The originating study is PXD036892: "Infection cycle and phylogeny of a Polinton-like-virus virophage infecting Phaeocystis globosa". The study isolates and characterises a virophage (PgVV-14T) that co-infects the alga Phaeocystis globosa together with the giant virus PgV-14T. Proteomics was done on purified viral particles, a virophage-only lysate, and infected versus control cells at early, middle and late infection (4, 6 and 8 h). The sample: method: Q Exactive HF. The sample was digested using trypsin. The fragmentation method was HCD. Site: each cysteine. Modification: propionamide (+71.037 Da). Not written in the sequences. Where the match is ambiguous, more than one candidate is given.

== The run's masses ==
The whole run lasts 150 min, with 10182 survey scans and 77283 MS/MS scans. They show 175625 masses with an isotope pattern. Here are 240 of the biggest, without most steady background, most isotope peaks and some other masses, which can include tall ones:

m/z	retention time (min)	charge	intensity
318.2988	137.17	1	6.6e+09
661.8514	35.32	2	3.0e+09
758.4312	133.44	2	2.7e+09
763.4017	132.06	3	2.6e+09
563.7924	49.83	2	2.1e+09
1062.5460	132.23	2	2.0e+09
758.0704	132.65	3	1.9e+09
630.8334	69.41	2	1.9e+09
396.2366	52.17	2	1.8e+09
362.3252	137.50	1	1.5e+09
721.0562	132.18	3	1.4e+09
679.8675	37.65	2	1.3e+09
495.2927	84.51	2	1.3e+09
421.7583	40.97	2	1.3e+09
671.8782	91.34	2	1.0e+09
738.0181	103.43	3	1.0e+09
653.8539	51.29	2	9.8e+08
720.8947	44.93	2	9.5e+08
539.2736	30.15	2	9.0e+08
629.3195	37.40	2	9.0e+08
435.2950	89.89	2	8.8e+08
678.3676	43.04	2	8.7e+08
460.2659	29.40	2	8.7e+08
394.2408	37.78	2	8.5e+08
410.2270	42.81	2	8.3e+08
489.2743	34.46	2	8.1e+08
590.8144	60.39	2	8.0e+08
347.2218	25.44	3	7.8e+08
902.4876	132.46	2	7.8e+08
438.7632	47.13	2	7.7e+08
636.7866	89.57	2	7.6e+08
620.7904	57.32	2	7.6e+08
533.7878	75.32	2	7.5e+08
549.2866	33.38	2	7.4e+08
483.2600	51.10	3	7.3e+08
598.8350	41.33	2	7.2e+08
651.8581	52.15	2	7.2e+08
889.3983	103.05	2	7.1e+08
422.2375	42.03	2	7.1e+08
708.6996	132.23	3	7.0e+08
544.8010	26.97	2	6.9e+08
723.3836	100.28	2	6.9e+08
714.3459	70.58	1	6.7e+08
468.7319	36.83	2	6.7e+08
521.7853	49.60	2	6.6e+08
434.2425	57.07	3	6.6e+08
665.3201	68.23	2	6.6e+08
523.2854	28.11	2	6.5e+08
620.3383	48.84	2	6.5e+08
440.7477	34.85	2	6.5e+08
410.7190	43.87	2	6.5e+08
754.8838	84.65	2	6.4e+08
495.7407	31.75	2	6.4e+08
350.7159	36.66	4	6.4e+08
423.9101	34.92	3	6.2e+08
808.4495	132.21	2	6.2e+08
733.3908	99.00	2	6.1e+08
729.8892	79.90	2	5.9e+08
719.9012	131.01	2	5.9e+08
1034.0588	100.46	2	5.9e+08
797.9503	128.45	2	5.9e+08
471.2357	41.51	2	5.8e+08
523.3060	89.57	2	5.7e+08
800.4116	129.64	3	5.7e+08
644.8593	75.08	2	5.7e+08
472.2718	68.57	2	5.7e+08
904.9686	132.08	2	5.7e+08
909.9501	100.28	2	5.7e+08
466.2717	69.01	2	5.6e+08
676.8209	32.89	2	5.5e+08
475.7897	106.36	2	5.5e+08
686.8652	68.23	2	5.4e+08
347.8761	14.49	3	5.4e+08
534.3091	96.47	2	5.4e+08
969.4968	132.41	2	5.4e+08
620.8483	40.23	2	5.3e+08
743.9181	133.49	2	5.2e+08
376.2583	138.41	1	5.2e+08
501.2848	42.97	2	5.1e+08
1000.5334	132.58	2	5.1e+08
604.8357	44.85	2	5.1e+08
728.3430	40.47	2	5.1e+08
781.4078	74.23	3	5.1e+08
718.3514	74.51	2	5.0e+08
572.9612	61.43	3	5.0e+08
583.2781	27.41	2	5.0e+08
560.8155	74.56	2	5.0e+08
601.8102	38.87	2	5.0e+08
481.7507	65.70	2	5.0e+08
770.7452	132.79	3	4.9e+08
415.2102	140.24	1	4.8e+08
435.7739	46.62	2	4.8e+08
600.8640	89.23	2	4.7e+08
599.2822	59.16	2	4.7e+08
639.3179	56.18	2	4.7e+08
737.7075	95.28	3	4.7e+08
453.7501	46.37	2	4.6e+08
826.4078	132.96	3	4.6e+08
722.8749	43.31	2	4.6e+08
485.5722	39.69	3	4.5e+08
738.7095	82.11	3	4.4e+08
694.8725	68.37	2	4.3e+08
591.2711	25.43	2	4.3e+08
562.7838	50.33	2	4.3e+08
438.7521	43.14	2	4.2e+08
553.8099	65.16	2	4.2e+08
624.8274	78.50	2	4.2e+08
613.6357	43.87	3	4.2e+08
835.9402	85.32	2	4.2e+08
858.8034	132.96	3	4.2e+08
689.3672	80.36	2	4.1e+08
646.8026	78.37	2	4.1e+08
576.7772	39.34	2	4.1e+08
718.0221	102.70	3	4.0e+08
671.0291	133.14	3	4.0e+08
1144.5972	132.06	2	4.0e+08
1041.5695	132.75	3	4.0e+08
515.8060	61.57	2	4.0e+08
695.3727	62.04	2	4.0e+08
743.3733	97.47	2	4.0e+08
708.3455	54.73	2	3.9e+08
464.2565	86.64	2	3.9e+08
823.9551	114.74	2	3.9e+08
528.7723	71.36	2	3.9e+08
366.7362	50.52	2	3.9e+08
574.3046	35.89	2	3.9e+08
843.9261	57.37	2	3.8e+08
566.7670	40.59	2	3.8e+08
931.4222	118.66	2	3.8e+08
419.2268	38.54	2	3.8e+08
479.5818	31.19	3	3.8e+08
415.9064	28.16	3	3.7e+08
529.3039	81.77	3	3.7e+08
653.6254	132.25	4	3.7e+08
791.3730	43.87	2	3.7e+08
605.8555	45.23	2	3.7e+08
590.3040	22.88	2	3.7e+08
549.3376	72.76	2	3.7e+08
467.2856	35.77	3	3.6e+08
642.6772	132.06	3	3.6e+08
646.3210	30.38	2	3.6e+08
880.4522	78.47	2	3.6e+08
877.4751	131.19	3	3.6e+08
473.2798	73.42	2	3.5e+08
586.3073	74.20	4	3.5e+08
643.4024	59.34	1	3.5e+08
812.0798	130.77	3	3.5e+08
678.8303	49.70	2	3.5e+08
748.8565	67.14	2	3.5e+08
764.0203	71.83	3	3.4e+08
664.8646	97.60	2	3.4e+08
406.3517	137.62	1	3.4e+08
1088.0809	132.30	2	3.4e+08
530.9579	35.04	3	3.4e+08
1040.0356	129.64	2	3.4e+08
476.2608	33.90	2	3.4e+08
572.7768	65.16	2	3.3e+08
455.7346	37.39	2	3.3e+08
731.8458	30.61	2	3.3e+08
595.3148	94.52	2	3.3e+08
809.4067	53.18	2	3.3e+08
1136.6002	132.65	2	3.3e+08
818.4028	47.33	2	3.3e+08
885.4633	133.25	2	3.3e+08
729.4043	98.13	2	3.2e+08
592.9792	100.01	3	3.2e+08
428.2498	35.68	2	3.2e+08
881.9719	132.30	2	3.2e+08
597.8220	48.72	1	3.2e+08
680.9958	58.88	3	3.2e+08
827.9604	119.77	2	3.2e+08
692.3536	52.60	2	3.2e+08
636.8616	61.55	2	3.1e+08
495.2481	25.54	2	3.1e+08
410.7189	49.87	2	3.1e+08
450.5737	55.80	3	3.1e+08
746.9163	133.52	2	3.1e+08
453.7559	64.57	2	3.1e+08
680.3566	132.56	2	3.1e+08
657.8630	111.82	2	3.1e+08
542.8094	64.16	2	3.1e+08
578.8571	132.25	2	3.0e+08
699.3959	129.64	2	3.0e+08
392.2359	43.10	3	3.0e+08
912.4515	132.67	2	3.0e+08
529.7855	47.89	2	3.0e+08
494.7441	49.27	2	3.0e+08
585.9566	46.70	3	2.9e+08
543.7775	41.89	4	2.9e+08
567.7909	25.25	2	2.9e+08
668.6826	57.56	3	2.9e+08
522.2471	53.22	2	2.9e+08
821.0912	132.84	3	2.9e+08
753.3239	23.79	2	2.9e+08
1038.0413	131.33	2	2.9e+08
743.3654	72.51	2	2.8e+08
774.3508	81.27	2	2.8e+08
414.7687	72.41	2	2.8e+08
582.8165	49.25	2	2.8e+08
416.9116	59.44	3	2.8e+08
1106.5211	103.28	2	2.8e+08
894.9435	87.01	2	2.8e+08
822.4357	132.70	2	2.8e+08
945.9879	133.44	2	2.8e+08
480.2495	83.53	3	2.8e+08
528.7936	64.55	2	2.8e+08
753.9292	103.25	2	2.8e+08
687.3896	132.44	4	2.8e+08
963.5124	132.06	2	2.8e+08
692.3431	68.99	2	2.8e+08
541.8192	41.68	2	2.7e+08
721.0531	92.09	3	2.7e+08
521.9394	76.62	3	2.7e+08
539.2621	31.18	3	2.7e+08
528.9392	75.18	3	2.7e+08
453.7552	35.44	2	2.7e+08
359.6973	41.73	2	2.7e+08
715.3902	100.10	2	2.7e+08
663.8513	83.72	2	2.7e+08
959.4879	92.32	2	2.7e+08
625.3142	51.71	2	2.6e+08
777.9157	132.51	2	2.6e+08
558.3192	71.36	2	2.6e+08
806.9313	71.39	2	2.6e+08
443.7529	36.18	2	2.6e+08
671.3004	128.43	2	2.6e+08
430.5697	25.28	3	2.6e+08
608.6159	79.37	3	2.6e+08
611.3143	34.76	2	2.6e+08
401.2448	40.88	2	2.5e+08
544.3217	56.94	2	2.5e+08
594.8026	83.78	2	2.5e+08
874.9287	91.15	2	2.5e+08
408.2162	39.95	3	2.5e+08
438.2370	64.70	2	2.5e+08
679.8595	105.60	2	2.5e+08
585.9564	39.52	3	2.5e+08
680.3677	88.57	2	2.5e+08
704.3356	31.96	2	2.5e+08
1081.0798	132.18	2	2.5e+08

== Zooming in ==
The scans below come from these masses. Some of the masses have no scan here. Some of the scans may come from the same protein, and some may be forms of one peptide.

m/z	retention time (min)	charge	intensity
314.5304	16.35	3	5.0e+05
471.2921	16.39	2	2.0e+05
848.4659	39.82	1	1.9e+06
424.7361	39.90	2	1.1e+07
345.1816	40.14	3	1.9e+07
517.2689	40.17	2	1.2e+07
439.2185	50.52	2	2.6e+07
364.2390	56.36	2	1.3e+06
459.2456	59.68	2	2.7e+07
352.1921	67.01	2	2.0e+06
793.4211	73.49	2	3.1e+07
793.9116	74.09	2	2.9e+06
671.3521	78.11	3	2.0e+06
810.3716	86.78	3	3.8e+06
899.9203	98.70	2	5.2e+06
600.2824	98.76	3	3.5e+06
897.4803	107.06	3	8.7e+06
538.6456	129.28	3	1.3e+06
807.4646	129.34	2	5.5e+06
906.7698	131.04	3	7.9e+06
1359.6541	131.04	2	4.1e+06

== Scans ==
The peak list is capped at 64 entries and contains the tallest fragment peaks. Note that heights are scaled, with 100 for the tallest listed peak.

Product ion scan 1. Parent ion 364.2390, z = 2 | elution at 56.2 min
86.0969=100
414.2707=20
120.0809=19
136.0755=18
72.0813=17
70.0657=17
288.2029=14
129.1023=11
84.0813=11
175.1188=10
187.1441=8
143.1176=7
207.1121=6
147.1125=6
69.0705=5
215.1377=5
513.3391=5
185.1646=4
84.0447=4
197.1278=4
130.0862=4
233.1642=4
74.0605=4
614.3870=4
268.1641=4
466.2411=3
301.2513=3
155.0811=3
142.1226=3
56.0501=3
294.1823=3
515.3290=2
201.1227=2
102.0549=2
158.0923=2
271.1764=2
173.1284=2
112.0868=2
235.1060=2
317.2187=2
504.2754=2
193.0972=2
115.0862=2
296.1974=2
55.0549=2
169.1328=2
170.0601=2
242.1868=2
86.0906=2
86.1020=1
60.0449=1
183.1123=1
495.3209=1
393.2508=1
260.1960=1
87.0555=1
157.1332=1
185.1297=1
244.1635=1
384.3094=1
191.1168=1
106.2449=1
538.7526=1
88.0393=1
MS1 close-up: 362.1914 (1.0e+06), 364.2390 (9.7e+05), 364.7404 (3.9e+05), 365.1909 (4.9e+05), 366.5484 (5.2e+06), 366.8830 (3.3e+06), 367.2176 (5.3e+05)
Top hit: ITVPGLK [95%]
Assignments: 70.0657: Imm-P, 72.0813: Imm-V, 74.0605: Imm-T, 84.0813: Imm-K-NH3, 86.0969: Imm-L/I, 129.1023: y1-H2O, 130.0862: y1-NH3, 147.1125: y1, 155.0811: int. PG, 173.1284: int. TV-CO, 183.1123: int. TV-H2O, 187.1441: a2, 197.1278: b2-H2O, 201.1227: int. TV, 215.1377: b2, 242.1868: y2-H2O, 260.1960: y2, 268.1641: int. PGL, 296.1974: b3-H2O, 317.2187: y3, 393.2508: b4-H2O, 414.2707: y4, 513.3391: y5, 614.3870: y6

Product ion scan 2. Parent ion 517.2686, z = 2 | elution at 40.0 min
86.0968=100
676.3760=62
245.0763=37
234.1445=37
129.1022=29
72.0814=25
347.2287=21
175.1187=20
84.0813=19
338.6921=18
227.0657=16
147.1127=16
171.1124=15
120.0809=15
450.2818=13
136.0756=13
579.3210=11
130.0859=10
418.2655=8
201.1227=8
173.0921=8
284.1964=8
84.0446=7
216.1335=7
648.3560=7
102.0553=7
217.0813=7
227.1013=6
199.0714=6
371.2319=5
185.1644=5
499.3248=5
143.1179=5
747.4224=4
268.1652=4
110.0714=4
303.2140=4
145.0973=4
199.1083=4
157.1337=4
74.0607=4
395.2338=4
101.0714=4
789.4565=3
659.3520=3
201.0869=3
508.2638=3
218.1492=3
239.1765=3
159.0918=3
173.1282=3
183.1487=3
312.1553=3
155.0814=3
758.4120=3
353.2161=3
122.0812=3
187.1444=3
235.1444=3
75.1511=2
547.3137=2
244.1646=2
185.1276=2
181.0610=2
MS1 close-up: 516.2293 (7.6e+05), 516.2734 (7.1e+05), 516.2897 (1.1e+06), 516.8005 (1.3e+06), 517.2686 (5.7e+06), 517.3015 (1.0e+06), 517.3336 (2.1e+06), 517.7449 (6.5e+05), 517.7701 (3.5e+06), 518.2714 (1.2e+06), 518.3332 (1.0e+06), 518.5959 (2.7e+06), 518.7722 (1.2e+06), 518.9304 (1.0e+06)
Top hit: EDLPEFKR [99%]
Assignments: 84.0446: Imm-E-H2O, 84.0813: Imm-K-NH3, 86.0968: Imm-L/I, 102.0553: a1, 120.0809: Imm-F, 175.1187: y1, 199.1083: int. PE-CO, 217.0813: a2, 227.0657: b2-H2O, 227.1013: int. PE, 245.0763: b2, 303.2140: y2, 338.6921: y5²⁺, 395.2338: y6²⁺, 450.2818: y3, 508.2638: p-H2O²⁺, 579.3210: y4, 659.3520: y5-NH3, 676.3760: y5, 789.4565: y6

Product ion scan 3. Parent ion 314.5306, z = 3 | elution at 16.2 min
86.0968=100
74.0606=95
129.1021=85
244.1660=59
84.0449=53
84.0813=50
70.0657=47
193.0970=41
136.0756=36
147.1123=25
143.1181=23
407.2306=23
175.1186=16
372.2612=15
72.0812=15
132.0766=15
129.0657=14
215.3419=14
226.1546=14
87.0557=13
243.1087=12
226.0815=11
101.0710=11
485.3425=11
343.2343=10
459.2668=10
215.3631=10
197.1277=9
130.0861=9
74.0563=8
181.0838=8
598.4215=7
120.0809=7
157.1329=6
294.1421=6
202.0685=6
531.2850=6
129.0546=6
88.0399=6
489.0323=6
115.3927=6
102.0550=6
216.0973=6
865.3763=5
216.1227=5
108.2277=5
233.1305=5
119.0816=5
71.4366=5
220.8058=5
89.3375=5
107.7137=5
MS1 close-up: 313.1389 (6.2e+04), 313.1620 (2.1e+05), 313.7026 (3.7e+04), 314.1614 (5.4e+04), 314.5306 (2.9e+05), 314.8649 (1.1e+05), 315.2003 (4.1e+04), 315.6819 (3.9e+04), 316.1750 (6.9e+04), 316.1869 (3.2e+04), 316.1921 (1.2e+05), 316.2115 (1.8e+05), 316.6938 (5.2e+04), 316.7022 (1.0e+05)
Top hit: TNQLLKPK [99%]
Assignments: 70.0657: Imm-P, 74.0606: y1²⁺, 84.0449: Imm-Q-NH3, 84.0813: Imm-K-NH3, 86.0968: Imm-L/I, 87.0557: Imm-N, 101.0710: Imm-Q, 129.1021: y1-H2O, 130.0861: y1-NH3, 147.1123: y1, 216.0973: b2, 226.1546: y2-H2O, 244.1660: y2, 372.2612: y3, 485.3425: y4, 598.4215: y5

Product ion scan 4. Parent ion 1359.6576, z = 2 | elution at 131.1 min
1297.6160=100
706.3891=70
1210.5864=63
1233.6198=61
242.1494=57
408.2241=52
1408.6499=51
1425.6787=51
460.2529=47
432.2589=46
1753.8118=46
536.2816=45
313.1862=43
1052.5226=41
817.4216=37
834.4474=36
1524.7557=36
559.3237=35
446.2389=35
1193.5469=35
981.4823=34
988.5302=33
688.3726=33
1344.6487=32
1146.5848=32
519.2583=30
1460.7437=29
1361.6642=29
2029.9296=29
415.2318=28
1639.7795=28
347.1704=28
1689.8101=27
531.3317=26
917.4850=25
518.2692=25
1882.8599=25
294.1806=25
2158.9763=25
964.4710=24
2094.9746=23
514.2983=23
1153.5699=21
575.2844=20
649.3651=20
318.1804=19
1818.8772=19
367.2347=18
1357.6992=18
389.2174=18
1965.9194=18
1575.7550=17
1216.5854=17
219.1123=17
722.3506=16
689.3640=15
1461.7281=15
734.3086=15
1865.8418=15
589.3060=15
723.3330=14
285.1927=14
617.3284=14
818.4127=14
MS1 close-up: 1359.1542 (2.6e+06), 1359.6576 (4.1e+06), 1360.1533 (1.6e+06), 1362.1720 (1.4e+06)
Top hit: AGIAFVEFENDVQSGTAM[Oxidation]QGLQNFK selected as M+1 [90%]
Assignments: 219.1123: int. AF, 242.1494: b3, 285.1927: a4, 294.1806: y2, 313.1862: b4, 318.1804: int. AFV, 389.2174: int. GIAF, 408.2241: y3, 432.2589: a5, 460.2529: b5, 518.2692: y4-H2O, 519.2583: y4-NH3, 531.3317: a6, 536.2816: y4, 559.3237: b6, 649.3651: y5, 688.3726: b7, 689.3640: y6-NH3, 706.3891: y6, 817.4216: b8-H2O, 834.4474: y7, 917.4850: y8-CH4SO, 964.4710: b9, 981.4823: y8, 1052.5226: y9, 1146.5848: y11-CH4SO, 1153.5699: y10, 1193.5469: b11, 1210.5864: y11, 1233.6198: y12-CH4SO, 1297.6160: y12, 1408.6499: y13-NH3, 1425.6787: y13, 1460.7437: y14-CH4SO, 1524.7557: y14, 1639.7795: y15, 1689.8101: y16-CH4SO, 1753.8118: y16, 1865.8418: b18-H2O, 1882.8599: y17, 1965.9194: y18-CH4SO, 2029.9296: y18, 2094.9746: y19-CH4SO, 2158.9763: y19

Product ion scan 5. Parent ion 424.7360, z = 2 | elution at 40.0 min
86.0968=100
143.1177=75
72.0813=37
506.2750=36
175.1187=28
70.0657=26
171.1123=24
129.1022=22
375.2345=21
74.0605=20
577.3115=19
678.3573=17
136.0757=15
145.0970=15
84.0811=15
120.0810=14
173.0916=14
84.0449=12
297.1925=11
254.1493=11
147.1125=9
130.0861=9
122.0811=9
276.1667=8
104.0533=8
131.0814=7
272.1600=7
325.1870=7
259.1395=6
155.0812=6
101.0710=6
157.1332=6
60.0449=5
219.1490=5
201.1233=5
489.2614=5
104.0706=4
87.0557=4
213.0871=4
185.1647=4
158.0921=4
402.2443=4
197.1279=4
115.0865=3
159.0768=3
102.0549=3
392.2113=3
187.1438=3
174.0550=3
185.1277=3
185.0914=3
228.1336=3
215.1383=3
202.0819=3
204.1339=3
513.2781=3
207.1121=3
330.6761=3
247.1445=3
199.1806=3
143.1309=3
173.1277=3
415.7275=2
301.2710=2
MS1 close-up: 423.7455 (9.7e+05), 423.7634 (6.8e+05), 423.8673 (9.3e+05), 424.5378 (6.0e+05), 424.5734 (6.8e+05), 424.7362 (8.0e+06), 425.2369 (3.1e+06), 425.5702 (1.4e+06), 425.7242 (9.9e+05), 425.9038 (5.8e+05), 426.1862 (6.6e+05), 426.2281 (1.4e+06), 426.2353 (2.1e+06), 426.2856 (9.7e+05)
Top hit: GLTAMVTR [99%]
Assignments: 72.0813: Imm-V, 74.0605: Imm-T, 86.0968: Imm-L/I, 104.0533: Imm-M, 143.1177: a2, 145.0970: int. TA-CO, 155.0812: int. TA-H2O, 158.0921: y1-NH3, 171.1123: b2, 173.0916: int. TA, 173.1277: int. VT-CO, 175.1187: y1, 187.1438: int. LT-CO, 197.1279: int. LT-H2O, 201.1233: int. VT, 215.1383: int. LT, 254.1493: b3-H2O, 259.1395: y2-NH3, 272.1600: b3, 276.1667: y2, 325.1870: b4-H2O, 330.6761: y6-H2O²⁺, 375.2345: y3, 415.7275: p-H2O²⁺, 506.2750: y4, 577.3115: y5, 678.3573: y6

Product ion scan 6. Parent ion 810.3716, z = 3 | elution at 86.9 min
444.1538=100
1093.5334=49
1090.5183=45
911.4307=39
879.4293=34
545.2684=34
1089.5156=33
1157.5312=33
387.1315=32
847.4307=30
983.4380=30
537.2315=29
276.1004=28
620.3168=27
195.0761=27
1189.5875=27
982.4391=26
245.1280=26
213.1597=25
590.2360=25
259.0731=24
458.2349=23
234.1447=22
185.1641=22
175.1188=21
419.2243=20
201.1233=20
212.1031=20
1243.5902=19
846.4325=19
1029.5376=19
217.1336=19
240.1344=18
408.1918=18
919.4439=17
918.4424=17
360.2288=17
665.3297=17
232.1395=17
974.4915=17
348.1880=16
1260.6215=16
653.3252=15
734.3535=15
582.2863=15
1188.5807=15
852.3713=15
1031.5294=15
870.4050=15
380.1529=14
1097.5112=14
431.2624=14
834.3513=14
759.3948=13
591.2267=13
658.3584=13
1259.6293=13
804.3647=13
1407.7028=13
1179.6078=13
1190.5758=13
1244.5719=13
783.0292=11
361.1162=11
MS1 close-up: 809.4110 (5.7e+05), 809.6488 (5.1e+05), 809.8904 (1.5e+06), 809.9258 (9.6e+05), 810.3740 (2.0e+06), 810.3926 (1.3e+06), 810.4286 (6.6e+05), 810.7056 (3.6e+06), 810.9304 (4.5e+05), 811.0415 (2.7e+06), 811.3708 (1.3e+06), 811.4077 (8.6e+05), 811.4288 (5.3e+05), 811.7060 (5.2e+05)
Top hit: QM[Oxidation]QGFPFYEKPMM[Oxidation]ISYANSK [50%]; else QM[Oxidation]QGFPFYEKPM[Oxidation]MISYANSK [40%]
The site of the modification is ambiguous.
Assignments (best match): 212.1031: b2-CH4SO, 234.1447: y2, 259.0731: b2-NH3, 276.1004: b2, 348.1880: y3, 387.1315: b3-NH3, 408.1918: int. PFY, 419.2243: y4, 444.1538: b4-NH3, 537.2315: int. PFYE, 582.2863: y5, 590.2360: b5-H2O, 591.2267: b5-NH3, 665.3297: int. PFYEK, 804.3647: p-H2O³⁺, 834.3513: b7-H2O, 852.3713: b7, 879.4293: y15-CH4SO²⁺, 911.4307: y15²⁺, 1093.5334: y10-CH4SO, 1157.5312: y10

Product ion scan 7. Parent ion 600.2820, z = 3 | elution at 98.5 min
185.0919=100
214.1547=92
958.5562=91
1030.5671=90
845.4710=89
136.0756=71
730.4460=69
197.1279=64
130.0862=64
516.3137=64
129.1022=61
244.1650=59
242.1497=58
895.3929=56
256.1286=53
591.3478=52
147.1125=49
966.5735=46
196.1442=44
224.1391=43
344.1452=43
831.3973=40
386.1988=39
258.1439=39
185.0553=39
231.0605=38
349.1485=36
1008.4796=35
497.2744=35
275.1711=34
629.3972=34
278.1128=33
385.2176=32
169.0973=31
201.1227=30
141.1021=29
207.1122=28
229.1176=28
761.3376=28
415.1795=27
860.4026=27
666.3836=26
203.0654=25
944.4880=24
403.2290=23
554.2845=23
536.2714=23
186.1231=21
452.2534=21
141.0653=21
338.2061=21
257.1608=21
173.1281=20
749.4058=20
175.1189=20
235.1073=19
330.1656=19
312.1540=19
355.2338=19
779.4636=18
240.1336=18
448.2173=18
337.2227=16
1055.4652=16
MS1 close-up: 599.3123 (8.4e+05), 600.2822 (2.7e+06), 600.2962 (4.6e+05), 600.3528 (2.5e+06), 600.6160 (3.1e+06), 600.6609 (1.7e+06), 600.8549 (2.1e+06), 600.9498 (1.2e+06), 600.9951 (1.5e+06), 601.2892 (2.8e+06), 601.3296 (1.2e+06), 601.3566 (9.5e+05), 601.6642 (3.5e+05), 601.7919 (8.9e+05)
Top hit: DDIAYNVIDM[Oxidation]QNFPK [99%]
Assignments: 129.1022: y1-H2O, 130.0862: y1-NH3, 136.0756: Imm-Y, 147.1125: y1, 203.0654: a2, 231.0605: b2, 244.1650: y2, 344.1452: b3, 415.1795: b4, 831.3973: y7-CH4SO, 895.3929: y7, 944.4880: y8-CH4SO, 1008.4796: y8

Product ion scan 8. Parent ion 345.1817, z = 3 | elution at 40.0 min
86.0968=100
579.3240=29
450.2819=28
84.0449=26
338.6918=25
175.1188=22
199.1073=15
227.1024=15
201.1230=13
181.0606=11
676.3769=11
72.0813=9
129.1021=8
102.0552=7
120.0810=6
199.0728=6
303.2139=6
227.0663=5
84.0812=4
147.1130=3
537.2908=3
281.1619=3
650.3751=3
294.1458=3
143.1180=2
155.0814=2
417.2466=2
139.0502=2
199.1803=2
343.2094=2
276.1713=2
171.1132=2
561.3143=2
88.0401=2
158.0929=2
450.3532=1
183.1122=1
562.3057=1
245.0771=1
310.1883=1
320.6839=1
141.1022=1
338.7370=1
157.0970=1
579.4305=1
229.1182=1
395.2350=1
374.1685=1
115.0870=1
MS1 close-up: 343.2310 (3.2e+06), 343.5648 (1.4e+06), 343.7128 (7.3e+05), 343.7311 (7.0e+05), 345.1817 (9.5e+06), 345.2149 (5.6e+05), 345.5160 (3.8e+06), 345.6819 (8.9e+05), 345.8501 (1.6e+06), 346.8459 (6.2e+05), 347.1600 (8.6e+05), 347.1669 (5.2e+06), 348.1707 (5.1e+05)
Same neutral mass as scan 2, at another charge and at about the same time. The peaks in common include scan 2's b2, y1, y2, y3, y4, y5, y5²⁺ and y6²⁺.
Top hit: EDLPEFKR [99%]
Assignments: 84.0449: Imm-E-H2O, 84.0812: Imm-K-NH3, 86.0968: Imm-L/I, 88.0401: Imm-D, 102.0552: a1, 120.0810: Imm-F, 158.0929: y1-NH3, 175.1188: y1, 199.1073: int. PE-CO, 201.1230: int. DL-CO, 227.0663: b2-H2O, 227.1024: int. PE, 229.1182: int. DL, 245.0771: b2, 276.1713: int. FK, 281.1619: y4-H2O²⁺, 303.2139: y2, 338.6918: y5²⁺, 374.1685: int. PEF, 395.2350: y6²⁺, 450.2819: y3, 561.3143: y4-H2O, 579.3240: y4, 676.3769: y5

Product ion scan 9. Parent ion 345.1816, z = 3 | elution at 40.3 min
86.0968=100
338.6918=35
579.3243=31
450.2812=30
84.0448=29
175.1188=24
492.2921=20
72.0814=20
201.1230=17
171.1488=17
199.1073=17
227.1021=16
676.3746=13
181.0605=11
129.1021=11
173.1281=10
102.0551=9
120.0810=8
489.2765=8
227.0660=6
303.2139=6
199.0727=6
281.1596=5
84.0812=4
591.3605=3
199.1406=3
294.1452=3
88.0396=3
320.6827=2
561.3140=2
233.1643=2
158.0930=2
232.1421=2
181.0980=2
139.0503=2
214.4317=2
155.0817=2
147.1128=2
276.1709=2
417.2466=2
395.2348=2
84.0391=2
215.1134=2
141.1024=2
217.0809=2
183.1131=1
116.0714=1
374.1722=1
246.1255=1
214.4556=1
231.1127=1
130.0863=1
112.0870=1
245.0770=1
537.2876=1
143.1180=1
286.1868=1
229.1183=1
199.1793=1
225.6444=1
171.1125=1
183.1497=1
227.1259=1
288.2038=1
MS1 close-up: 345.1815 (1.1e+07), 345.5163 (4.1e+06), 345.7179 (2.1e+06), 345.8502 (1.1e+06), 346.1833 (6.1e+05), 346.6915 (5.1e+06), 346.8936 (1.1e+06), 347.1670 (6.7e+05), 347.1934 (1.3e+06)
The same precursor as scan 8 and at about the same time. The peaks in common include scan 8's b2, y1, y2, y3, y4, y5, y5²⁺ and y6²⁺.
Top hit: EDLPEFKR [99%]
Assignments: 84.0448: Imm-E-H2O, 84.0812: Imm-K-NH3, 86.0968: Imm-L/I, 88.0396: Imm-D, 102.0551: a1, 112.0870: Imm-R-NH3, 120.0810: Imm-F, 158.0930: y1-NH3, 175.1188: y1, 199.1073: int. PE-CO, 201.1230: int. DL-CO, 217.0809: a2, 225.6444: y3²⁺, 227.0660: b2-H2O, 227.1021: int. PE, 229.1183: int. DL, 245.0770: b2, 276.1709: int. FK, 281.1596: y4-H2O²⁺, 286.1868: y2-NH3, 303.2139: y2, 338.6918: y5²⁺, 374.1722: int. PEF, 395.2348: y6²⁺, 450.2812: y3, 561.3140: y4-H2O, 579.3243: y4, 676.3746: y5

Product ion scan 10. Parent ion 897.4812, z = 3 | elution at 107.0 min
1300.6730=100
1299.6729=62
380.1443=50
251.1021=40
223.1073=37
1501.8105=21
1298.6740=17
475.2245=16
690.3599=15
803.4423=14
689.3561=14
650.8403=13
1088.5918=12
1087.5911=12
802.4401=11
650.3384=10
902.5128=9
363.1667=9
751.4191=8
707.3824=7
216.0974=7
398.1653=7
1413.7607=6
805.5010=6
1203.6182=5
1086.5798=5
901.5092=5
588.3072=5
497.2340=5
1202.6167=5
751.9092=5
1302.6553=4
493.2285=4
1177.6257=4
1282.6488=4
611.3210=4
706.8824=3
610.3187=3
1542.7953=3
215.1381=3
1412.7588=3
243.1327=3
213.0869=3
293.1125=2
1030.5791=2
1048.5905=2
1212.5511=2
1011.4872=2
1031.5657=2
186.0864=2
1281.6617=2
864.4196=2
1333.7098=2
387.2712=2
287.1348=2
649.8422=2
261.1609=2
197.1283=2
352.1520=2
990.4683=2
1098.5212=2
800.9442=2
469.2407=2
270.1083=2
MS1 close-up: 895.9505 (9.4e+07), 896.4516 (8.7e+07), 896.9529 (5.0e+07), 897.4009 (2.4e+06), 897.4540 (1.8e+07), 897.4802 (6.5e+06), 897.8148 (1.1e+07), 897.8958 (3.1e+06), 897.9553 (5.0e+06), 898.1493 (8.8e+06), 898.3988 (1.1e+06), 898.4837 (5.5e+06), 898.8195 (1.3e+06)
Top hit: SQFLLTGSAGQVPAGVENE[Methyl]PHAVVLR [20%]; else SQFLLTGSAGQVPAGVENEPHAVVLR[Methyl] [5%]
The site of the modification is ambiguous.
Assignments (best match): 216.0974: b2, 363.1667: b3, 387.2712: y3, 800.9442: y15²⁺, 1030.5791: y9-H2O, 1031.5657: y9-NH3, 1048.5905: y9, 1177.6257: y10, 1333.7098: y12, 1501.8105: y14

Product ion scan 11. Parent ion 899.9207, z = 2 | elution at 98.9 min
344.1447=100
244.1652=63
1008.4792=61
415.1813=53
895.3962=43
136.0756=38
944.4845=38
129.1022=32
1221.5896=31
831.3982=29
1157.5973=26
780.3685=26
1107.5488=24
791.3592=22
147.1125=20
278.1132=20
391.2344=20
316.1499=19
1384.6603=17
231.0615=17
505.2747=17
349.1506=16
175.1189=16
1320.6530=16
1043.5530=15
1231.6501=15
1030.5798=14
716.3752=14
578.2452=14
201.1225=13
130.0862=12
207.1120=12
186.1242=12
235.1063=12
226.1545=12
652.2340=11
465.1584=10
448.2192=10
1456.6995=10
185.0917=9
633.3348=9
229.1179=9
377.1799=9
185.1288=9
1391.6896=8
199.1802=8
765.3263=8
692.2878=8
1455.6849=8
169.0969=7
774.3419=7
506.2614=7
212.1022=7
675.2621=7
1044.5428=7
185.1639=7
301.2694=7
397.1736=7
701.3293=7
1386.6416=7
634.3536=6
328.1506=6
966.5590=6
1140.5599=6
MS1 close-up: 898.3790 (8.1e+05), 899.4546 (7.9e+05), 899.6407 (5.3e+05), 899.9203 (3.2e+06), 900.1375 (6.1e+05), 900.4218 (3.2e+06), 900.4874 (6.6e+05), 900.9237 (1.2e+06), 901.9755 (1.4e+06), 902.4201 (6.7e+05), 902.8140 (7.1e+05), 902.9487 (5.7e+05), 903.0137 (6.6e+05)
Same neutral mass as scan 7, at another charge and at about the same time. Shared peaks include scan 7's b2, b3, b4, y1, y2, y7 and y8.
Top hit: DDIAYNVIDM[Oxidation]QNFPK [99%]
Assignments: 129.1022: y1-H2O, 130.0862: y1-NH3, 136.0756: Imm-Y, 147.1125: y1, 185.1288: int. IA, 201.1225: int. DI-CO, 207.1120: int. AY-CO, 226.1545: y2-H2O, 229.1179: int. DI, 231.0615: b2, 235.1063: int. AY, 244.1652: y2, 278.1132: int. YN, 316.1499: a3, 344.1447: b3, 349.1506: int. AYN, 377.1799: int. YNV, 391.2344: y3, 397.1736: b4-H2O, 415.1813: b4, 448.2192: int. AYNV, 505.2747: y4, 578.2452: b5, 633.3348: y5, 675.2621: b6-NH3, 692.2878: b6, 716.3752: y6-CH4SO, 780.3685: y6, 791.3592: b7, 831.3982: y7-CH4SO, 895.3962: y7, 944.4845: y8-CH4SO, 1008.4792: y8, 1043.5530: y9-CH4SO, 1107.5488: y9, 1157.5973: y10-CH4SO, 1221.5896: y10, 1320.6530: y11-CH4SO, 1384.6603: y11, 1391.6896: y12-CH4SO, 1455.6849: y12, 1456.6995: y12 iso1

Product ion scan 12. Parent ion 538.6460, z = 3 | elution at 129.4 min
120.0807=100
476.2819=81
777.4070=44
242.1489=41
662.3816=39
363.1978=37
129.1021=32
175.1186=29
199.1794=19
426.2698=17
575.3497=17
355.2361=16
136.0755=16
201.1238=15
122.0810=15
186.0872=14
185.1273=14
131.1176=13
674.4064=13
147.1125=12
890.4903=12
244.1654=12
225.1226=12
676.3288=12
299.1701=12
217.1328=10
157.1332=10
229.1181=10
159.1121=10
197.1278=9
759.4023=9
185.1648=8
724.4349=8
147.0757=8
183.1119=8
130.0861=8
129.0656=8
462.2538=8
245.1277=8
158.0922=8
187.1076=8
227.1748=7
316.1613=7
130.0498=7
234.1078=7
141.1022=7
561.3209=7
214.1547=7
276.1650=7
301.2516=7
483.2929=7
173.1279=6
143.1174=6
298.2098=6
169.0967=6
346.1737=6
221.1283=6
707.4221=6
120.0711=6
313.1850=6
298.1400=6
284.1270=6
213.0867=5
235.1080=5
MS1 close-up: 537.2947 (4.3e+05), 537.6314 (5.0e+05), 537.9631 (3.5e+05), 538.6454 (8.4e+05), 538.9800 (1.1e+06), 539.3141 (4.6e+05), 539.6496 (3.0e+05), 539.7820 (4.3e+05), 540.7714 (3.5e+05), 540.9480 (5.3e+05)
Top hit: LQLALGQLDSVISTR [99%]
Assignments: 157.1332: int. LA-CO, 158.0922: y1-NH3, 159.1121: int. SV-CO, 169.0967: int. SV-H2O, 173.1279: int. IS-CO, 175.1186: y1, 183.1119: int. IS-H2O, 185.1273: int. LA, 186.0872: int. GQ, 187.1076: int. SV, 201.1238: int. IS, 214.1547: a2, 225.1226: b2-NH3, 229.1181: int. LD, 242.1489: b2, 276.1650: y2, 298.2098: int. LAL, 299.1701: int. LGQ, 313.1850: int. QLA, 346.1737: y3-NH3, 355.2361: b3, 363.1978: y3, 426.2698: b4, 476.2819: y4, 575.3497: y5, 662.3816: y6, 724.4349: b7, 759.4023: y7-H2O, 777.4070: y7, 890.4903: y8

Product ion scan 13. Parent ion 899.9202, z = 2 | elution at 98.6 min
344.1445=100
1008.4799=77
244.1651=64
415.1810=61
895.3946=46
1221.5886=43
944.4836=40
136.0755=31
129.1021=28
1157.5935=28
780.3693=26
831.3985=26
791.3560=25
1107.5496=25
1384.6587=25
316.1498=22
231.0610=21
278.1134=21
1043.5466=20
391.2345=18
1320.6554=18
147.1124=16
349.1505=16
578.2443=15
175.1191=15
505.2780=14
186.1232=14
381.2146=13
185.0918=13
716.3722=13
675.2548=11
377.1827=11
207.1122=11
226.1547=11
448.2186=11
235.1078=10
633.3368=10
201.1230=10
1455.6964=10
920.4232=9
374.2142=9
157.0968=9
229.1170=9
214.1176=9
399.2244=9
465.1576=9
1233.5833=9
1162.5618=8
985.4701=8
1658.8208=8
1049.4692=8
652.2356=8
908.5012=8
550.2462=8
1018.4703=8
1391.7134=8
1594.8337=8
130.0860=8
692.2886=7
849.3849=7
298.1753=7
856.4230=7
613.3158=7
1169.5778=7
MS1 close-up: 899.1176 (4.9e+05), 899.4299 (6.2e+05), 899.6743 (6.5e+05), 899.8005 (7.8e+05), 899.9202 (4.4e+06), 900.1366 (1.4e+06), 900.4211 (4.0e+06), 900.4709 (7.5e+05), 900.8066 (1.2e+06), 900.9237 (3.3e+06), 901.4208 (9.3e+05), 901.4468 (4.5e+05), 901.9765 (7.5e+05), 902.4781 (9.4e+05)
Same precursor as scan 11 and at about the same time. The peaks in common include scan 11's y5, y6, y7, y8, y9, y10, y11 and y12.
Top hit: DDIAYNVIDM[Oxidation]QNFPK [99%]
Assignments: 129.1021: y1-H2O, 130.0860: y1-NH3, 136.0755: Imm-Y, 147.1124: y1, 186.1232: int. NV-CO, 201.1230: int. DI-CO, 207.1122: int. AY-CO, 214.1176: int. NV, 226.1547: y2-H2O, 229.1170: int. DI, 231.0610: b2, 235.1078: int. AY, 244.1651: y2, 278.1134: int. YN, 316.1498: a3, 344.1445: b3, 349.1505: int. AYN, 377.1827: int. YNV, 391.2345: y3, 415.1810: b4, 448.2186: int. AYNV, 505.2780: y4, 550.2462: a5, 578.2443: b5, 633.3368: y5, 675.2548: b6-NH3, 692.2886: b6, 716.3722: y6-CH4SO, 780.3693: y6, 791.3560: b7, 831.3985: y7-CH4SO, 895.3946: y7, 944.4836: y8-CH4SO, 1008.4799: y8, 1043.5466: y9-CH4SO, 1107.5496: y9, 1157.5935: y10-CH4SO, 1221.5886: y10, 1320.6554: y11-CH4SO, 1384.6587: y11, 1455.6964: y12

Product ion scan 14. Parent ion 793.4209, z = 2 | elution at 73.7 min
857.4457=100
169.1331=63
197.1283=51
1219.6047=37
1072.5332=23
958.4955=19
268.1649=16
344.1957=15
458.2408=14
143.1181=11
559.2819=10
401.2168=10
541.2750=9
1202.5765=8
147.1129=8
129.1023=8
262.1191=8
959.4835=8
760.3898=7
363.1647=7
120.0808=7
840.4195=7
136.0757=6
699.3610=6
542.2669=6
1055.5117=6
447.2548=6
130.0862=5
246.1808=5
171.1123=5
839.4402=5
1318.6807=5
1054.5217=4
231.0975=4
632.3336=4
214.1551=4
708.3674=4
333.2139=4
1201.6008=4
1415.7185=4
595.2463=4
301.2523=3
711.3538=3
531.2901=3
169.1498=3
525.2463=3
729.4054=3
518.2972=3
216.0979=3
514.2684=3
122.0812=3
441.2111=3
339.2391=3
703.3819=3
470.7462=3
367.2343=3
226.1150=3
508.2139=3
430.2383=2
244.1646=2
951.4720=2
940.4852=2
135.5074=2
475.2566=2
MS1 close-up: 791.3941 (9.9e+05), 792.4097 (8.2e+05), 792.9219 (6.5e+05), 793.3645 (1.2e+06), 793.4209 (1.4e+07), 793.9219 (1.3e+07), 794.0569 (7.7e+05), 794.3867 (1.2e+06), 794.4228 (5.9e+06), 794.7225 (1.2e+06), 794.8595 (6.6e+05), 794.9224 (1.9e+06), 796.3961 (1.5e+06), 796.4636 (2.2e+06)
Top hit: GIPVFNTPGANANSVK [99%]
Assignments: 120.0808: Imm-F, 129.1023: y1-H2O, 130.0862: y1-NH3, 143.1181: a2, 147.1129: y1, 169.1331: int. PV-CO, 171.1123: b2, 197.1283: int. PV, 216.0979: int. NT, 246.1808: y2, 262.1191: int. FN, 268.1649: b3, 333.2139: y3, 339.2391: a4, 344.1957: int. PVF, 363.1647: int. FNT, 367.2343: b4, 447.2548: y4, 458.2408: int. PVFN, 470.7462: y10-H2O²⁺, 518.2972: y5, 632.3336: y6, 699.3610: y14-H2O²⁺, 703.3819: y7, 708.3674: y14²⁺, 760.3898: y8, 839.4402: y9-H2O, 840.4195: y9-NH3, 857.4457: y9, 940.4852: y10-H2O, 958.4955: y10, 1054.5217: y11-H2O, 1055.5117: y11-NH3, 1072.5332: y11, 1201.6008: y12-H2O, 1202.5765: y12-NH3, 1219.6047: y12, 1318.6807: y13, 1415.7185: y14

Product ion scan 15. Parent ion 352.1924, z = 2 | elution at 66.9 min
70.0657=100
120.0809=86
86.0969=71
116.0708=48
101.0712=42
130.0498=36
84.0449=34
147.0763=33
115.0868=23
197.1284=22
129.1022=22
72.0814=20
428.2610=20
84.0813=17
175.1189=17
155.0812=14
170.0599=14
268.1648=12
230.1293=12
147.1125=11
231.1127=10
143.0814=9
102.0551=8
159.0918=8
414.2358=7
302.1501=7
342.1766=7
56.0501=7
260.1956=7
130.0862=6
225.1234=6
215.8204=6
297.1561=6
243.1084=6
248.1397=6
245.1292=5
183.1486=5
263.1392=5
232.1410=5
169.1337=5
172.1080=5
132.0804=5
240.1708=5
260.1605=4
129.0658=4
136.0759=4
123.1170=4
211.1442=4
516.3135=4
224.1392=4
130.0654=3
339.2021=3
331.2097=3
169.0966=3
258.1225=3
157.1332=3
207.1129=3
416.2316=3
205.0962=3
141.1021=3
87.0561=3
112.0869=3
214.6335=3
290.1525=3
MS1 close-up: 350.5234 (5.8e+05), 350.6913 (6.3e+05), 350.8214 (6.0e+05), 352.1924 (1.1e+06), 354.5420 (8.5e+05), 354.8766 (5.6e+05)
Top hit: GGQVVFP [90%]
Assignments: 70.0657: Imm-P, 72.0814: Imm-V, 84.0449: Imm-Q-NH3, 87.0561: a2, 101.0712: Imm-Q, 116.0708: y1, 120.0809: Imm-F, 243.1084: b3, 245.1292: y2-H2O, 263.1392: y2, 342.1766: b4

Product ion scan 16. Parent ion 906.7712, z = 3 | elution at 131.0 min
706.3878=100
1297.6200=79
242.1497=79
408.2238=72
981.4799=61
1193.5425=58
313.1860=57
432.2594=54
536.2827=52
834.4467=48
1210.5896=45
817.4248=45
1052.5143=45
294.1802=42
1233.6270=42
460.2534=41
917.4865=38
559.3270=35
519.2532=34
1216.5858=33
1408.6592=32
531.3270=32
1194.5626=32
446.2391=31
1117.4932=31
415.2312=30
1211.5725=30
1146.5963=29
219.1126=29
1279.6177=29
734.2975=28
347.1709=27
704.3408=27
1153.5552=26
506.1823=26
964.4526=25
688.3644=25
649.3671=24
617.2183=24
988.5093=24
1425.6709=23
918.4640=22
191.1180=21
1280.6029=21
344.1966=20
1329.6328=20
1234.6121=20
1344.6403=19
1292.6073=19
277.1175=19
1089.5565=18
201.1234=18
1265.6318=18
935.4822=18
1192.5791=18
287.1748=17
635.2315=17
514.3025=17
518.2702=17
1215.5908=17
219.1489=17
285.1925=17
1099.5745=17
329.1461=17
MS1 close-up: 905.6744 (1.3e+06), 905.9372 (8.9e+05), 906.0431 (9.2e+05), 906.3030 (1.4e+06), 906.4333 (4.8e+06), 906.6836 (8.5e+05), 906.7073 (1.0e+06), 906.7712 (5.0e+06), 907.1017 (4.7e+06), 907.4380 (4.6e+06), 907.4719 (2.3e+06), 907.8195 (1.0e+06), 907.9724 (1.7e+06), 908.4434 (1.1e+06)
Top hit: AGIAFVEFENDVQSGTAM[Oxidation]QGLQNFK selected as M+1 [99%]
Assignments: 191.1180: int. AF-CO, 219.1126: int. AF, 242.1497: b3, 277.1175: int. EF, 285.1925: a4, 294.1802: y2, 313.1860: b4, 329.1461: int. NDV, 408.2238: y3, 432.2594: a5, 460.2534: b5, 518.2702: y4-H2O, 519.2532: y4-NH3, 531.3270: a6, 536.2827: y4, 559.3270: b6, 649.3671: y5, 688.3644: b7, 704.3408: y13-H2O²⁺, 706.3878: y6, 817.4248: b8-H2O, 834.4467: y7, 917.4865: y8-CH4SO, 964.4526: y8-NH3, 981.4799: y8, 1052.5143: y9, 1153.5552: y10, 1192.5791: y11-H2O, 1193.5425: b11, 1210.5896: y11, 1233.6270: y12-CH4SO, 1279.6177: y12-H2O, 1280.6029: y12-NH3, 1292.6073: b12, 1297.6200: y12, 1408.6592: y13-NH3, 1425.6709: y13

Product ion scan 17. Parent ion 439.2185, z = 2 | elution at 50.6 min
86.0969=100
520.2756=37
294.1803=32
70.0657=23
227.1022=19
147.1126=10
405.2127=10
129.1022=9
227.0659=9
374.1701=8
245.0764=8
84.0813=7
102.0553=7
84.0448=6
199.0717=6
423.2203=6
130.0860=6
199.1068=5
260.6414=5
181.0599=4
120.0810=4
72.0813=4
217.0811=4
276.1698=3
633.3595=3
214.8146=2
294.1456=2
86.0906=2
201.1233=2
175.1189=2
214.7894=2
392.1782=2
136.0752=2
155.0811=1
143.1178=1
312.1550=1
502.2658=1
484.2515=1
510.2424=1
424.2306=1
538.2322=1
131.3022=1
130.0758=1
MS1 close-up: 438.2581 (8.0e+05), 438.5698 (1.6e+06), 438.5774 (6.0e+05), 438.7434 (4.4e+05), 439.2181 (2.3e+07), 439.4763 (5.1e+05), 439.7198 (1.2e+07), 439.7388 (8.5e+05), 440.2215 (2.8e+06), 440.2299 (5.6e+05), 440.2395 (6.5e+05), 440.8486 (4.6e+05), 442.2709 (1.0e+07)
Relative to scan 2, the neutral mass is about 156.10 Da lighter. Shared peaks include scan 2's b2. Shifted by that mass, divided by the ion's charge: that scan's y2 to 147.1126 (y1 here), y3 to 294.1803 (y2 here), y4 to 423.2203 (y3 here), y5 to 520.2756 (y4 here), y5²⁺ to 260.6414 (y4²⁺ here).
Top hit: EDLPEFK [98%]
Assignments: 70.0657: Imm-P, 84.0448: Imm-E-H2O, 84.0813: Imm-K-NH3, 86.0969: Imm-L/I, 102.0553: a1, 120.0810: Imm-F, 129.1022: y1-H2O, 130.0860: y1-NH3, 147.1126: y1, 199.1068: int. PE-CO, 217.0811: a2, 227.0659: b2-H2O, 227.1022: int. PE, 245.0764: b2, 260.6414: y4²⁺, 276.1698: y2-H2O, 294.1803: y2, 374.1701: int. PEF, 405.2127: y3-H2O, 423.2203: y3, 502.2658: y4-H2O, 520.2756: y4, 633.3595: y5

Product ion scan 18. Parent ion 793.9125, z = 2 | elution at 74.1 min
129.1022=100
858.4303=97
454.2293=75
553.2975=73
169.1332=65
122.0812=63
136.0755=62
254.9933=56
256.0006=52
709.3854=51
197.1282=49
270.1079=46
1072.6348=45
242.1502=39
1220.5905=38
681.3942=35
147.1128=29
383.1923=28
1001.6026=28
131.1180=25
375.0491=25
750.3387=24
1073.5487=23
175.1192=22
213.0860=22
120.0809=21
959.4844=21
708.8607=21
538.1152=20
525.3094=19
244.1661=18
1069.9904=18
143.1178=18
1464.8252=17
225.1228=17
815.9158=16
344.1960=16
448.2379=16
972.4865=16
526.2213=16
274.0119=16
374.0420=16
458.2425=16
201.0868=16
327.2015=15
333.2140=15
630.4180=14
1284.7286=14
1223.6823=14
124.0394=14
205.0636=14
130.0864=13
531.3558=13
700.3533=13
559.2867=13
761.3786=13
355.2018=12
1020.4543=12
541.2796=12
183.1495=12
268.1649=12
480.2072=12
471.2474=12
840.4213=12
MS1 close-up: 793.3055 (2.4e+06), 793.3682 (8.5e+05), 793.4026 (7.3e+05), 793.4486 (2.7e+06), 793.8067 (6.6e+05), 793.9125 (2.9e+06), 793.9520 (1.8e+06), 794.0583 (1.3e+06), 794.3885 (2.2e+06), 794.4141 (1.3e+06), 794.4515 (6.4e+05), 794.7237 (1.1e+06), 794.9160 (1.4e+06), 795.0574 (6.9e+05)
Against scan 14, this peptide measures about 0.98 Da heavier. Shared peaks include that scan's b3, y1 and y3. Shifted by that mass: scan 14's y4 to 448.2379, y8 to 761.3786, y9 to 858.4303, y10 to 959.4844, y12 to 1220.5905.
Top hit: GIPVFNTPGANAN[Deamidated]SVK [95%]
Assignments: 120.0809: Imm-F, 129.1022: y1-H2O, 130.0864: y1-NH3, 143.1178: a2, 147.1128: y1, 268.1649: b3, 333.2140: y3, 448.2379: y4, 700.3533: y14-NH3²⁺, 708.8607: y14²⁺, 761.3786: y8, 840.4213: y9-H2O, 858.4303: y9, 959.4844: y10, 1220.5905: y12

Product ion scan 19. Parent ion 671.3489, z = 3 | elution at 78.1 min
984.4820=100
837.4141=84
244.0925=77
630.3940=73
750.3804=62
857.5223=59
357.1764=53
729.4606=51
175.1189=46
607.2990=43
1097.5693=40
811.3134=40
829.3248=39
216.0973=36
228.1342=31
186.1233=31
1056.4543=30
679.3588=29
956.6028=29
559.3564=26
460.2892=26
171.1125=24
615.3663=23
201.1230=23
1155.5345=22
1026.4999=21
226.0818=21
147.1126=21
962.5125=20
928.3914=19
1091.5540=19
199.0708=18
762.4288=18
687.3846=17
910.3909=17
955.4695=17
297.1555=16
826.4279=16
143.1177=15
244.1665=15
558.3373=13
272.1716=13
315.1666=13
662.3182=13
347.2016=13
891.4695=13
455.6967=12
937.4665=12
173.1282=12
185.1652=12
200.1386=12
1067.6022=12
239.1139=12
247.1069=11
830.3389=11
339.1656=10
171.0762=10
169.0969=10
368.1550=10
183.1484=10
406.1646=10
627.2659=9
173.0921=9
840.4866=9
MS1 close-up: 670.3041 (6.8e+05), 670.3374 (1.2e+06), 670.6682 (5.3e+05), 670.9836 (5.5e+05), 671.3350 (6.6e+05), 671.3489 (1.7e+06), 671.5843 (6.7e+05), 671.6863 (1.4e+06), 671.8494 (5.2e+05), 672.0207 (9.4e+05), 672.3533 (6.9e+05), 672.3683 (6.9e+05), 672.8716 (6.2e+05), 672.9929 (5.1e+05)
Top hit: THETDTGSVQVQVAVLTAR [99%]
Assignments: 175.1189: y1, 239.1139: b2, 297.1555: int. SVQ-H2O, 315.1666: int. SVQ, 347.2016: y3, 368.1550: b3, 406.1646: b8-H2O²⁺, 455.6967: b9-H2O²⁺, 460.2892: y4, 559.3564: y5, 630.3940: y6, 729.4606: y7, 811.3134: b8-H2O, 829.3248: b8, 840.4866: y8-NH3, 857.5223: y8, 910.3909: b9-H2O, 928.3914: b9, 956.6028: y9, 1056.4543: b10, 1067.6022: y10-NH3, 1155.5345: b11

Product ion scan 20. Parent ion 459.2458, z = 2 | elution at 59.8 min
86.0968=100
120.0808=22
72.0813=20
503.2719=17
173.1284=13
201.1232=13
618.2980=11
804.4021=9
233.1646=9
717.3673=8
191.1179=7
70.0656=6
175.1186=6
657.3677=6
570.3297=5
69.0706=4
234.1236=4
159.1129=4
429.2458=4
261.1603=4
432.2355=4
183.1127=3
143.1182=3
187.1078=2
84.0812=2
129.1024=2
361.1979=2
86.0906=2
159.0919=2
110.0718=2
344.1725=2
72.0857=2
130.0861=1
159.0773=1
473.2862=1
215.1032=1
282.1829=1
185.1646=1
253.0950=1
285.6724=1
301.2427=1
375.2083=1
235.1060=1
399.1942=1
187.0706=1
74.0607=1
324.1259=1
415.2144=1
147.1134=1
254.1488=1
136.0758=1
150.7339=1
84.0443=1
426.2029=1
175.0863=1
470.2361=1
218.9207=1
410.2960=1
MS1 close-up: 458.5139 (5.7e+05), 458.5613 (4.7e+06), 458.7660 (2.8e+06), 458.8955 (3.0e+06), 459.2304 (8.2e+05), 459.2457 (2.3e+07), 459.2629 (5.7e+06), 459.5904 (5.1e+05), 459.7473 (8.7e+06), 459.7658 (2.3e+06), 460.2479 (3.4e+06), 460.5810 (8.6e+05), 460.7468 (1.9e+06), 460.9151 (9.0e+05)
Top hit: ISVDAAWR [99%]
Assignments: 72.0813: Imm-V, 86.0968: Imm-L/I, 159.0773: int. DA-CO, 159.0919: Imm-W, 159.1129: int. SV-CO, 173.1284: a2, 175.1186: y1, 183.1127: b2-H2O, 187.0706: int. DA, 187.1078: int. SV, 201.1232: b2, 215.1032: int. VD, 282.1829: b3-H2O, 344.1725: y2-NH3, 361.1979: y2, 415.2144: b4, 432.2355: y3, 503.2719: y4, 618.2980: y5, 717.3673: y6, 804.4021: y7

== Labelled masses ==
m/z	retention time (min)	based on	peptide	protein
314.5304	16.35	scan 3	TNQLLKPK	30S ribosomal protein S15 (A0A7S1HR54)
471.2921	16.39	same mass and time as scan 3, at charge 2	TNQLLKPK	30S ribosomal protein S15 (A0A7S1HR54)
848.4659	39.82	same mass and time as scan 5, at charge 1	GLTAMVTR	30S ribosomal protein S15 (A0A7S1HR54)
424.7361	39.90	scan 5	GLTAMVTR	30S ribosomal protein S15 (A0A7S1HR54)
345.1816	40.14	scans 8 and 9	EDLPEFKR	30S ribosomal protein S15 (A0A7S1HR54)
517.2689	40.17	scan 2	EDLPEFKR	30S ribosomal protein S15 (A0A7S1HR54)
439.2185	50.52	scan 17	EDLPEFK	30S ribosomal protein S15 (A0A7S1HR54)
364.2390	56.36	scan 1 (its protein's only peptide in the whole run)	ITVPGLK	Nicotinate phosphoribosyltransferase (A0A7S0DVH4) (rests on one peptide)
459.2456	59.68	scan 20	ISVDAAWR	Phosphoglycerate dehydrogenase (A0A7S0ELT1)
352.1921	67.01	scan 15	GGQVVFP	Phosphoglycerate dehydrogenase (A0A7S0ELT1)
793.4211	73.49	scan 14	GIPVFNTPGANANSVK	Phosphoglycerate dehydrogenase (A0A7S0ELT1)
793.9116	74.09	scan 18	GIPVFNTPGANAN[Deamidated]SVK	Phosphoglycerate dehydrogenase (A0A7S0ELT1)
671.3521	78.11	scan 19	THETDTGSVQVQVAVLTAR	30S ribosomal protein S15 (A0A7S1HR54)
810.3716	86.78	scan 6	QM[Oxidation]QGFPFYEKPMM[Oxidation]ISYANSK (site uncertain)	RRM domain-containing protein (A0A7S0HCA2)
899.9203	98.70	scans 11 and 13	DDIAYNVIDM[Oxidation]QNFPK	Phosphoglycerate dehydrogenase (A0A7S0ELT1)
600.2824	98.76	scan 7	DDIAYNVIDM[Oxidation]QNFPK	Phosphoglycerate dehydrogenase (A0A7S0ELT1)
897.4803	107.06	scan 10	SQFLLTGSAGQVPAGVENE[Methyl]PHAVVLR (only a guess)	Phosphoglycerate dehydrogenase (A0A7S0ELT1), if the peptide is right
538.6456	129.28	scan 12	LQLALGQLDSVISTR	Phosphoglycerate dehydrogenase (A0A7S0ELT1)
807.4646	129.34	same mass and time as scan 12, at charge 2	LQLALGQLDSVISTR	Phosphoglycerate dehydrogenase (A0A7S0ELT1)
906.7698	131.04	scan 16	AGIAFVEFENDVQSGTAM[Oxidation]QGLQNFK selected as M+1	RRM domain-containing protein (A0A7S0HCA2)
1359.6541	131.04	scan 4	AGIAFVEFENDVQSGTAM[Oxidation]QGLQNFK selected as M+1	RRM domain-containing protein (A0A7S0HCA2)

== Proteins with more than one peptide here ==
- Scans 2, 3, 5, 8, 9, 17 and 19: 5 peptides of 30S ribosomal protein S15 (PCOR1465_LOCUS1373, A0A7S1HR54, Phaeocystis cordata). These scans cover residues 131-149, 169-176, 187-194 and 203-210 of its 219 residues.
- Scans 4, 6 and 16: 2 peptides of RRM domain-containing protein (PANT1444_LOCUS1263, A0A7S0HCA2, Phaeocystis antarctica). These scans cover residues 98-117 and 233-257 of its 271 residues.
- Scans 7, 11, 12, 13, 14, 15, 18 and 20: 5 peptides of Phosphoglycerate dehydrogenase (PANT1444_LOCUS9812, A0A7S0ELT1, Phaeocystis antarctica). These scans cover residues 61-76, 163-170, 350-364, 371-385 and 403-409 of its 409 residues. Scan 10 may belong here too.